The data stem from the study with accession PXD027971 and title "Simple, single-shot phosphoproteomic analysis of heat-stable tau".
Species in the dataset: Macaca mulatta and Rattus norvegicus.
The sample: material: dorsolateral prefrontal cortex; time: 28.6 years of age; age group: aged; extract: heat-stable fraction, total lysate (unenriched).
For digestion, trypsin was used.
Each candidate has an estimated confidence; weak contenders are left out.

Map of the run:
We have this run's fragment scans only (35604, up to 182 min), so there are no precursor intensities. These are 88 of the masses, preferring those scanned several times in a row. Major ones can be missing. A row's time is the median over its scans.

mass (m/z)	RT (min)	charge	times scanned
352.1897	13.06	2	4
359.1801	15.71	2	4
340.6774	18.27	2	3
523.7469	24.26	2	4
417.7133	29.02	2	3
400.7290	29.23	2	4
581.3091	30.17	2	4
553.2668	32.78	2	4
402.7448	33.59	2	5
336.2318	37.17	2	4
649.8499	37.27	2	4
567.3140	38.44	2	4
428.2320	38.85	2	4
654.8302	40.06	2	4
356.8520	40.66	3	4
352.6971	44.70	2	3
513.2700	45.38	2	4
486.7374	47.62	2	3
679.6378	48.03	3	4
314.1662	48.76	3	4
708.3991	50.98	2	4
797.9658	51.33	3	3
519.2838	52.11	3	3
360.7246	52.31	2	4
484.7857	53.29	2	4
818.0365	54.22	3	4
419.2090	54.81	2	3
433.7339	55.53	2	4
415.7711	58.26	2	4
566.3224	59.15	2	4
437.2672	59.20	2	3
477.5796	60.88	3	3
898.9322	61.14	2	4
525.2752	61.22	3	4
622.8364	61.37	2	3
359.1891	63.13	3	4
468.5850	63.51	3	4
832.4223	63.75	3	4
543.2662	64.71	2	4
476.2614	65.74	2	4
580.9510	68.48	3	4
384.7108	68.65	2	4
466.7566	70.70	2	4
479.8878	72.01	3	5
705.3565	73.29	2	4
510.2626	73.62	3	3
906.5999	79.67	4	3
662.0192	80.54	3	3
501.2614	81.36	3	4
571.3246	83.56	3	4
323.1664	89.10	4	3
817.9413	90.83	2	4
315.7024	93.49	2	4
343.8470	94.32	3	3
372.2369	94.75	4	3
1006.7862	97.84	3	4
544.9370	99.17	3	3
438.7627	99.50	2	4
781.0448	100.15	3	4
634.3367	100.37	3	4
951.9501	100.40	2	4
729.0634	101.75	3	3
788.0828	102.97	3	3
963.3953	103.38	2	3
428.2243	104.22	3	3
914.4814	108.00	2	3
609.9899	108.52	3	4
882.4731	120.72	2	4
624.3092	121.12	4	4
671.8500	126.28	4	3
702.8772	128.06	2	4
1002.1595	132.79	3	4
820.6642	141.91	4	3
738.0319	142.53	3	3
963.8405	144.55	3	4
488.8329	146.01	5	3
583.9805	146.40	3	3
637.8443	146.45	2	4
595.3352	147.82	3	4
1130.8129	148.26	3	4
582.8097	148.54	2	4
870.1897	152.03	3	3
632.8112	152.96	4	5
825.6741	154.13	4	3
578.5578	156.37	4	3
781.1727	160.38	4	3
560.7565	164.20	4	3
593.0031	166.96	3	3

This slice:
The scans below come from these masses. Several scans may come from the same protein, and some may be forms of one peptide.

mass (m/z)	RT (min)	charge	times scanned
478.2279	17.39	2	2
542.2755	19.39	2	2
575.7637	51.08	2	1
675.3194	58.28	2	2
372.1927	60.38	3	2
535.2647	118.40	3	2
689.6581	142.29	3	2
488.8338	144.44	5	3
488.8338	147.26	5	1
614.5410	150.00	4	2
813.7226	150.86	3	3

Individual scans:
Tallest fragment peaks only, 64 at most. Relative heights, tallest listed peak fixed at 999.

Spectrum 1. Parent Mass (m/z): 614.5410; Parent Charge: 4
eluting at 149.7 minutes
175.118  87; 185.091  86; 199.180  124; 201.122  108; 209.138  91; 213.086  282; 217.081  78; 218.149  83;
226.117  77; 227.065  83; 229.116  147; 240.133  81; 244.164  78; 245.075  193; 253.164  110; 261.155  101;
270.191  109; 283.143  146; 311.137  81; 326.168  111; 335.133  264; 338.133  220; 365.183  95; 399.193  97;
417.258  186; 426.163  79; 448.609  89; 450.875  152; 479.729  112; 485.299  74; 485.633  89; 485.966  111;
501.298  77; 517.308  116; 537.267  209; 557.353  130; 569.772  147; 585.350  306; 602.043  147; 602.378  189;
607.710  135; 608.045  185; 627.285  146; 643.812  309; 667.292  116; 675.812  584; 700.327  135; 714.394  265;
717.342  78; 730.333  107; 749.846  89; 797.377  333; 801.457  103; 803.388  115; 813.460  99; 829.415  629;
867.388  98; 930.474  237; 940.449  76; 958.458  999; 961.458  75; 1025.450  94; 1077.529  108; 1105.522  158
Sequence: LRFPAEDEFPDLSAHNNHM[+15.9949]AK, 99%
From: Creatine kinase B-type (CKB, A0A1D5RHN0)
What each peak is:
185.091	internal PD-CO
201.122	y2-NH3
213.086	internal PD
217.081	internal ED-CO
218.149	y2
227.065	internal ED-H2O
229.116	internal DL
245.075	internal ED
253.164	b2-NH3
270.191	b2
326.168	internal PDL
365.183	y3
417.258	b3
450.875	y12+++
479.729	b8++
557.353	a5
569.772	y10++
585.350	b5
627.285	y11++
643.812	y12-CH4SO++
667.292	y12-NH3++
675.812	y12++
714.394	b6
730.333	y6
803.388	y7-CH4SO
829.415	b7
867.388	y7
940.449	b8-H2O
958.458	b8
961.458	y9-CH4SO
1025.450	y9
1077.529	a9
1105.522	b9

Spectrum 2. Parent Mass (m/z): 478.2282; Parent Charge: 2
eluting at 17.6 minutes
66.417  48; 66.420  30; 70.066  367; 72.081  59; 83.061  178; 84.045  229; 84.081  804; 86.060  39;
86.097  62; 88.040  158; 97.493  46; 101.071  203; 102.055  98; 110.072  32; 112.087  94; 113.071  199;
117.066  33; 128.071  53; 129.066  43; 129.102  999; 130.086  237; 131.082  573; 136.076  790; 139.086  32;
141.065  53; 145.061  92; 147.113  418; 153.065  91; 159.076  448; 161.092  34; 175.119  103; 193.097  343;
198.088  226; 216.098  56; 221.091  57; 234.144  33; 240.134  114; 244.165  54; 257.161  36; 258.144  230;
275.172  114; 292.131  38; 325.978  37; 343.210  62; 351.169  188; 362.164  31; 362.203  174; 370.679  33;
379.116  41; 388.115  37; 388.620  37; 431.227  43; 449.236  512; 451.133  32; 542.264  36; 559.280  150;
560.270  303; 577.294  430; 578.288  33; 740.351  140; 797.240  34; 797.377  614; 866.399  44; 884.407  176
Sequence: ASGYQSSQK, 99%
From: Heparin binding growth factor (HDGF, H9EWD6)
What each peak is:
84.045	imm Q-NH3
84.081	imm K-NH3
101.071	imm Q
117.066	internal SG-CO
129.102	y1-H2O
130.086	y1-NH3
131.082	a2
136.076	imm Y
141.065	b2-H2O
145.061	internal SG
147.113	y1
159.076	b2
193.097	internal GY-CO
198.088	b3-H2O
216.098	b3
221.091	internal GY
257.161	y2-H2O
258.144	y2-NH3
275.172	y2
292.131	internal YQ
362.164	y6-NH3++
362.203	y3
370.679	y6++
431.227	y4-H2O
449.236	y4
559.280	y5-H2O
560.270	y5-NH3
577.294	y5
740.351	y6
797.377	y7
866.399	y8-H2O
884.407	y8

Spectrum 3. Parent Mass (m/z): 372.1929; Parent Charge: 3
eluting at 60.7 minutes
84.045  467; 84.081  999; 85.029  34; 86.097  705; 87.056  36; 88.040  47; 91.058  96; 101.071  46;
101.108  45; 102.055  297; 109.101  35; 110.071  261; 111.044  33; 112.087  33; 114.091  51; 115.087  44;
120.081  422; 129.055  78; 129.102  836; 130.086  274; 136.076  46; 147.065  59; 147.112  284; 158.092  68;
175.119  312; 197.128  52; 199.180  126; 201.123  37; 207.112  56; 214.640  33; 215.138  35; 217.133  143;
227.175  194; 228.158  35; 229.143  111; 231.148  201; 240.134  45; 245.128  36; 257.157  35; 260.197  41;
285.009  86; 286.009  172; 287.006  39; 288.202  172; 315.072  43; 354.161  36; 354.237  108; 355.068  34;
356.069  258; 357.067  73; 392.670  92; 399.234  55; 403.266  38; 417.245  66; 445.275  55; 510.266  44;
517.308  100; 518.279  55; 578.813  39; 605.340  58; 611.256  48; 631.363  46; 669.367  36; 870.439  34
Sequence: PFSNSHNALK, 99%
From: Creatine kinase B-type (CKB, A0A1D5RHN0)
What each peak is:
84.081	imm K-NH3
86.097	imm L/I
87.056	imm N
101.108	imm K
110.071	imm H
120.081	imm F
129.102	y1-H2O
130.086	y1-NH3
147.112	y1
217.133	a2
245.128	b2
260.197	y2
392.670	b7++
445.275	y4
669.367	y6
870.439	y8

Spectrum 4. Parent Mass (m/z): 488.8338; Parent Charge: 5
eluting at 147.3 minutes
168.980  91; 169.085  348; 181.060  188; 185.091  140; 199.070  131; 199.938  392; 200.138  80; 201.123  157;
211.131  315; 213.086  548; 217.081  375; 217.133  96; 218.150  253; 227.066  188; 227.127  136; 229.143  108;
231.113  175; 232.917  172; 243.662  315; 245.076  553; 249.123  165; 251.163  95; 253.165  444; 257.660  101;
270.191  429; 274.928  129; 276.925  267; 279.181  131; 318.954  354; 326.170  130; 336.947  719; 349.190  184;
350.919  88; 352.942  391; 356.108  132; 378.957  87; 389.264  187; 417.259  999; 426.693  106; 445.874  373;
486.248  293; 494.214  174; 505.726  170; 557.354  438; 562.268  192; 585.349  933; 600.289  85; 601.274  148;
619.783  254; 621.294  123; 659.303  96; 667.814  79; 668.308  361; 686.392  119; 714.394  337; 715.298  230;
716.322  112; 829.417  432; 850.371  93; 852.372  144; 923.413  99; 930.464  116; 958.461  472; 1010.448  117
Against scan 1, the neutral mass is about 15.00 Da lighter. The peaks in common include scan 1's b2, b3, b5, b6, b7, b8 and y2. Moved by the same mass, divided by the ion's charge: scan 1's y7 to 852.372, y9 to 1010.448, y10++ to 562.268, y11++ to 619.783, y12++ to 668.308.
Sequence: LRFPAEDEFPDLSAHNN[+0.9840]HMAK, 65%; LRFPAEDEFPDLSAHN[+0.9840]NHMAK, 35%
From: Creatine kinase B-type (CKB, A0A1D5RHN0)
What each peak is for the leading candidate:
185.091	internal PD-CO
200.138	y2-H2O
201.123	y2-NH3
213.086	internal PD
217.081	internal ED-CO
218.150	y2
227.066	internal ED-H2O
245.076	internal ED
253.165	b2-NH3
257.660	b4++
270.191	b2
326.170	internal PDL
349.190	y3
389.264	a3
417.259	b3
426.693	y7++
445.874	y12+++
486.248	y4
505.726	y9++
557.354	a5
562.268	y10++
585.349	b5
601.274	y5
619.783	y11++
621.294	internal PDLSAH
659.303	b11++
668.308	y12++
686.392	a6
714.394	b6
829.417	b7
852.372	y7
923.413	y8
930.464	a8
958.461	b8
1010.448	y9

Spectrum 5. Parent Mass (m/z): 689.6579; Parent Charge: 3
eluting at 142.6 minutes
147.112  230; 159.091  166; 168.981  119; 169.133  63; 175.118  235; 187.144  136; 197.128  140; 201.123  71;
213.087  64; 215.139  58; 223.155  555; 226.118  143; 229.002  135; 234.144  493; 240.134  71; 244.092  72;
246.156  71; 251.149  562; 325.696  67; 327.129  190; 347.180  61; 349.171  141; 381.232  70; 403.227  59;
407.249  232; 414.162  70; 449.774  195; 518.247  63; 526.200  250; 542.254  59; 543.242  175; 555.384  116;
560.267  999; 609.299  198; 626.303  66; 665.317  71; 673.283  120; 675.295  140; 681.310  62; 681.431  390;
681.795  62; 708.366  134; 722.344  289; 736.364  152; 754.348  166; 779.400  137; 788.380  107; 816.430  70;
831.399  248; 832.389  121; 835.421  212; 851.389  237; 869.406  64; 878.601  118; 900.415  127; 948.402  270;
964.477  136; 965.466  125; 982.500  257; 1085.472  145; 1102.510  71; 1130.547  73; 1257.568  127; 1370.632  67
Sequence: HLNEIDLFHC[+57.0215]IDPNDSK, 99%
From: Prostaglandin E synthase 3 (Ptges3, P83868, Rattus norvegicus)
What each peak is:
147.112	y1
213.087	internal DP
223.155	a2
234.144	y2
244.092	internal NE
251.149	b2
327.129	internal DPN
347.180	b3-H2O
349.171	y3
414.162	internal PNDS
542.254	y5-H2O
543.242	y9++
560.267	y5
675.295	y6
722.344	b6
754.348	b12++
788.380	y7
835.421	b7
851.389	b14-NH3++
948.402	y8
964.477	b8-H2O
965.466	y16++
982.500	b8
1085.472	y9
1102.510	b9-NH3

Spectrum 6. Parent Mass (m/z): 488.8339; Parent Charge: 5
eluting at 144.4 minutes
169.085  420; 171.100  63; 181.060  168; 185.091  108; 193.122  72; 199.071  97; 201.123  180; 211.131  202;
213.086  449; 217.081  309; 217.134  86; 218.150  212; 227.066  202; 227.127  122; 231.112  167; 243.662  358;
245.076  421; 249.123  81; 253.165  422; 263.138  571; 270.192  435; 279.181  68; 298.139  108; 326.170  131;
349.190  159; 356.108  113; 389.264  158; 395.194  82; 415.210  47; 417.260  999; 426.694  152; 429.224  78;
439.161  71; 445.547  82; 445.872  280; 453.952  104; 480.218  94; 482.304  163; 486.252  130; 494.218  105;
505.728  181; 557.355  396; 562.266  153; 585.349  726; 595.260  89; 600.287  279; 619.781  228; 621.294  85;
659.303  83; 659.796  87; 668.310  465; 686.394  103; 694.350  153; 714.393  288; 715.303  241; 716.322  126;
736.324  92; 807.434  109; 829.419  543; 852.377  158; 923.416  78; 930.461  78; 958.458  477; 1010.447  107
Against scan 1, the neutral mass is about 15.00 Da lighter. Recurring here: scan 1's b2, b3, b5, b6, b7, b8 and y2. Shifted by that mass, divided by the ion's charge: that scan's y7 to 852.377, y9 to 1010.447, y10++ to 562.266, y11++ to 619.781, y12++ to 668.310.
Sequence: LRFPAEDEFPDLSAHN[+0.9840]NHMAK, 85%; LRFPAEDEFPDLSAHNN[+0.9840]HMAK, 10%
From: Creatine kinase B-type (CKB, A0A1D5RHN0)
What each peak is for the leading candidate:
185.091	internal PD-CO
201.123	y2-NH3
213.086	internal PD
217.081	internal ED-CO
218.150	y2
227.066	internal ED-H2O
245.076	internal ED
253.165	b2-NH3
270.192	b2
298.139	internal PAE
326.170	internal PDL
349.190	y3
389.264	a3
415.210	b7++
417.260	b3
426.694	y7++
445.872	y12+++
486.252	y4
505.728	y9++
557.355	a5
562.266	y10++
585.349	b5
600.287	y5
619.781	y11++
621.294	internal PDLSAH
659.303	b11++
659.796	y12-NH3++
668.310	y12++
686.394	a6
714.393	b6
829.419	b7
852.377	y7
923.416	y8
930.461	a8
958.458	b8
1010.447	y9

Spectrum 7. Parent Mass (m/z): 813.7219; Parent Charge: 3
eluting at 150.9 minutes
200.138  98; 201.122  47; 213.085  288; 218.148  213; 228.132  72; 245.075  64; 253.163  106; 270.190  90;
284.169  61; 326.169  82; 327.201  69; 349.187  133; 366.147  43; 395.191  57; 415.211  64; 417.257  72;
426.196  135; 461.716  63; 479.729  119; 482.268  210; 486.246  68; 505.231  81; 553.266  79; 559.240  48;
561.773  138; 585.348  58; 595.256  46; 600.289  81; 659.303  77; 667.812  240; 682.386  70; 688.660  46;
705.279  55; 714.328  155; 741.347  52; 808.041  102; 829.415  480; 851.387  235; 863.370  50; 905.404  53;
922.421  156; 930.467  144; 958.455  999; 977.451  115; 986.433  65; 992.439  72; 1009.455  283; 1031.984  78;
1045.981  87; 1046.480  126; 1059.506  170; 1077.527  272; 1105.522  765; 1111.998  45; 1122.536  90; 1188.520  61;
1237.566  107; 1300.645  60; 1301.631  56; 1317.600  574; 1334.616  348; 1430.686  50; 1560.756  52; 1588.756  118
Against scan 6, the neutral mass is about 0.99 Da lighter. The peaks in common include that scan's b7, b7++, b8, b11++, y2, y3, y4 and y5. Moved by the same mass, divided by the ion's charge: that scan's y7 to 851.387, y7++ to 426.196, y8 to 922.421, y9 to 1009.455, y9++ to 505.231.
Sequence: LRFPAEDEFPDLSAHNNHMAK, 99%
From: Creatine kinase B-type (CKB, A0A1D5RHN0)
What each peak is:
200.138	y2-H2O
201.122	y2-NH3
213.085	internal PD
218.148	y2
245.075	internal ED
253.163	b2-NH3
270.190	b2
284.169	b5-H2O++
326.169	internal PDL
349.187	y3
366.147	internal HNN
415.211	b7++
417.257	b3
426.196	y7++
461.716	y8++
479.729	b8++
486.246	y4
505.231	y9++
553.266	b9++
561.773	y10++
585.348	b5
600.289	y5
659.303	b11++
667.812	y12++
714.328	y6
741.347	y13++
808.041	prec-NH3+++
829.415	b7
851.387	y7
863.370	y15++
905.404	y8-NH3
922.421	y8
958.455	b8
977.451	b17++
992.439	y9-NH3
1009.455	y9
1045.981	b18++
1046.480	b18++ M+1
1077.527	a9
1105.522	b9
1122.536	y10
1237.566	y11
1317.600	b11
1334.616	y12
1430.686	b12
1560.756	a14
1588.756	b14

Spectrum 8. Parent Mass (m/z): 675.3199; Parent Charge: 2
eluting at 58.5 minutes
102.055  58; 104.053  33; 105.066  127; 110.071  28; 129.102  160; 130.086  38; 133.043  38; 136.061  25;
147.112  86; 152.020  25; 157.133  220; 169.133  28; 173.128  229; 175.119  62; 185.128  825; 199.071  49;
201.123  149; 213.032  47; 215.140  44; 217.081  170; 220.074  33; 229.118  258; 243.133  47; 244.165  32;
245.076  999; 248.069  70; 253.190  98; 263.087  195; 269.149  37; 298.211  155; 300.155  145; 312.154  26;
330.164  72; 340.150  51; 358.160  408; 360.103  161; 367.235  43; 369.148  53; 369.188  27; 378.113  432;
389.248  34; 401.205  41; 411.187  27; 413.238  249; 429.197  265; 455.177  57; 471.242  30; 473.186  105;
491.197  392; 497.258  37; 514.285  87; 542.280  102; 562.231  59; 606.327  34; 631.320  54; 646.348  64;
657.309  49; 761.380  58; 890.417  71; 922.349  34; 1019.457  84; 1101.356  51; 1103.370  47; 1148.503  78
Sequence: SLEEEDQETLR as its M+1 isotope, 90%
From: Nestin (NES, A0A1D5Q2E6)
What each peak is:
102.055	imm E
173.128	a2
175.119	y1
201.123	b2
312.154	b3-H2O
330.164	b3
389.248	y3
646.348	y5
761.380	y6
890.417	y7
1019.457	y8
1148.503	y9

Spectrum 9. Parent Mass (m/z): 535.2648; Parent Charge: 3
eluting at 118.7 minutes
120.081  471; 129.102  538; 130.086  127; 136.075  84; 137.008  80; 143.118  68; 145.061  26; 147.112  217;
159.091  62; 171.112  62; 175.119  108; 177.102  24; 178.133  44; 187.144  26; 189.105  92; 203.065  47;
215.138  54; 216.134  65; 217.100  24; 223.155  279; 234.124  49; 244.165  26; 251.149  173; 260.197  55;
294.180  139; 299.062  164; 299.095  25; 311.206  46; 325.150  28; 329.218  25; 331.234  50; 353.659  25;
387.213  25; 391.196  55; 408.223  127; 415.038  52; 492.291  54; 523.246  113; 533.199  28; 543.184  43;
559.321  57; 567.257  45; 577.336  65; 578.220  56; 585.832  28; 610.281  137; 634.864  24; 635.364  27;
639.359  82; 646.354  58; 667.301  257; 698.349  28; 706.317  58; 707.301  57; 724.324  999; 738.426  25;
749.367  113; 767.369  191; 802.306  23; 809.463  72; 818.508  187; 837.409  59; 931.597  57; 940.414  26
Sequence: SKLTFSCLGGSDNFK, 99%
From: Prostaglandin E synthase 3 (Ptges3, P83868, Rattus norvegicus)
What each peak is:
120.081	imm F
129.102	y1-H2O
130.086	y1-NH3
143.118	internal LG-CO
145.061	internal GS
147.112	y1
171.112	internal LG
187.144	internal LT-CO
189.105	internal CL-CO
203.065	internal SD
215.138	internal LT
216.134	b2
217.100	internal CL
294.180	y2
311.206	b3-H2O
325.150	y6-H2O++
329.218	b3
353.659	y7-H2O++
391.196	y3-NH3
408.223	y3
523.246	y4
559.321	b5-H2O
577.336	b5
610.281	y5
646.354	b6-H2O
667.301	y6
706.317	y7-H2O
707.301	y7-NH3
724.324	y7
749.367	b7-H2O
767.369	b7
837.409	y8
940.414	y9

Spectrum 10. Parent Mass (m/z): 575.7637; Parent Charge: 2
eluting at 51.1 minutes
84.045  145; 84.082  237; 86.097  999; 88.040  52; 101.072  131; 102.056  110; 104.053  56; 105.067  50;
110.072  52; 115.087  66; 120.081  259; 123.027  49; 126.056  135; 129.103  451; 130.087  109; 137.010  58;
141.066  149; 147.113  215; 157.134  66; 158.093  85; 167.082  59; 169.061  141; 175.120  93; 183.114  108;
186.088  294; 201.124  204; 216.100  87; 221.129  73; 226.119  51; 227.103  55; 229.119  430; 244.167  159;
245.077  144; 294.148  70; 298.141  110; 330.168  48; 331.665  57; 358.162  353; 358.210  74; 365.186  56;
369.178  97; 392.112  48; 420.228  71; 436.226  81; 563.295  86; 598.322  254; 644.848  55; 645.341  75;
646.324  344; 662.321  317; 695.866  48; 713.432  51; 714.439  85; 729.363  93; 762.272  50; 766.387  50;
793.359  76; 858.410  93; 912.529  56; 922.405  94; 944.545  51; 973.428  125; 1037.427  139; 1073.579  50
Sequence: IDEMPEAAM[+15.9949]K, 90%
From: Heparin binding growth factor (HDGF, H9EWD6)
What each peak is:
84.045	imm E-H2O
84.082	imm K-NH3
86.097	imm L/I
88.040	imm D
102.056	imm E
104.053	imm M
129.103	y1-H2O
130.087	y1-NH3
147.113	y1
201.124	a2
229.119	b2
294.148	y2
298.141	internal PEA
330.168	a3
331.665	y6++
358.162	b3
365.186	y3
369.178	internal PEAA
436.226	y4
598.322	y6-CH4SO
662.321	y6
729.363	y7-CH4SO
793.359	y7
858.410	y8-CH4SO
922.405	y8
973.428	y9-CH4SO
1037.427	y9

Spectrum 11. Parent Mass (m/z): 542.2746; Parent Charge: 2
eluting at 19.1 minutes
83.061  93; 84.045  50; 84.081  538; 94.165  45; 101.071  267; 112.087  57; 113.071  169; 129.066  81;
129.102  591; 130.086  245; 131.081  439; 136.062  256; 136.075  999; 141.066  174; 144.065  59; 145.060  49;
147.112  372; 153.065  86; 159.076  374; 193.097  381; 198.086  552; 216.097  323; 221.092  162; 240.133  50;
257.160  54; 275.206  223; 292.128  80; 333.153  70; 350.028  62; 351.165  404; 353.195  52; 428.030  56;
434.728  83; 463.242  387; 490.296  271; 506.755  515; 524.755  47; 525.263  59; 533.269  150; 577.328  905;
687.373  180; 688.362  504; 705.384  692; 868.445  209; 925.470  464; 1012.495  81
Compared with scan 2, this peptide measures about 128.09 Da heavier. Recurring here: that scan's b2, b3 and y1. Shifted by that mass, divided by the ion's charge: that scan's y3 to 490.296 (y4 here), y4 to 577.328 (y5 here), y5 to 705.384 (y6 here), y6 to 868.445 (y7 here), y6++ to 434.728 (y7++ here).
Sequence: ASGYQSSQKK, 99%
From: Heparin binding growth factor (HDGF, H9EWD6)
What each peak is:
84.045	imm Q-NH3
84.081	imm K-NH3
101.071	imm Q
129.102	y1-H2O
130.086	y1-NH3
131.081	a2
136.075	imm Y
141.066	b2-H2O
145.060	internal SG
147.112	y1
159.076	b2
193.097	internal GY-CO
198.086	b3-H2O
216.097	b3
221.092	internal GY
257.160	internal QK
275.206	y2
292.128	internal YQ
353.195	y6++
434.728	y7++
463.242	y8++
490.296	y4
506.755	y9++
533.269	prec-H2O++
577.328	y5
687.373	y6-H2O
688.362	y6-NH3
705.384	y6
868.445	y7
925.470	y8
1012.495	y9

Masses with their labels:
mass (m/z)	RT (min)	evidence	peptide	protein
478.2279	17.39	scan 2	ASGYQSSQK	HDGF
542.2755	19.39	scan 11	ASGYQSSQKK	HDGF
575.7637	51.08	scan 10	IDEMPEAAM[+15.9949]K	HDGF
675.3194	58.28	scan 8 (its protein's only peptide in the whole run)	SLEEEDQETLR as its M+1 isotope	NES (rests on one peptide)
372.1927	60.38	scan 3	PFSNSHNALK	CKB
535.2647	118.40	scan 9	SKLTFSCLGGSDNFK	Ptges3
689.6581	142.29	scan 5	HLNEIDLFHC[+57.0215]IDPNDSK	Ptges3
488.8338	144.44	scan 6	LRFPAEDEFPDLSAHN[+0.9840]NHMAK (site uncertain)	CKB
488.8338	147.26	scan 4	LRFPAEDEFPDLSAHNN[+0.9840]HMAK (site uncertain)	CKB
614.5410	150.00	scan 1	LRFPAEDEFPDLSAHNNHM[+15.9949]AK	CKB
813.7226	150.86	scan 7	LRFPAEDEFPDLSAHNNHMAK	CKB

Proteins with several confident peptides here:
- Scans 1, 3, 4, 6 and 7: 2 peptides of Creatine kinase B-type (CKB, A0A1D5RHN0). These scans cover residues 14-44 of its 393 residues.
- Scans 2, 10 and 11: 3 peptides of Heparin binding growth factor (HDGF, H9EWD6). These scans cover residues 30-39 and 97-106 of its 240 residues.
- Scans 5 and 9: 2 peptides of Prostaglandin E synthase 3 (Ptges3, P83868, Rattus norvegicus). These scans cover residues 34-65 of its 160 residues.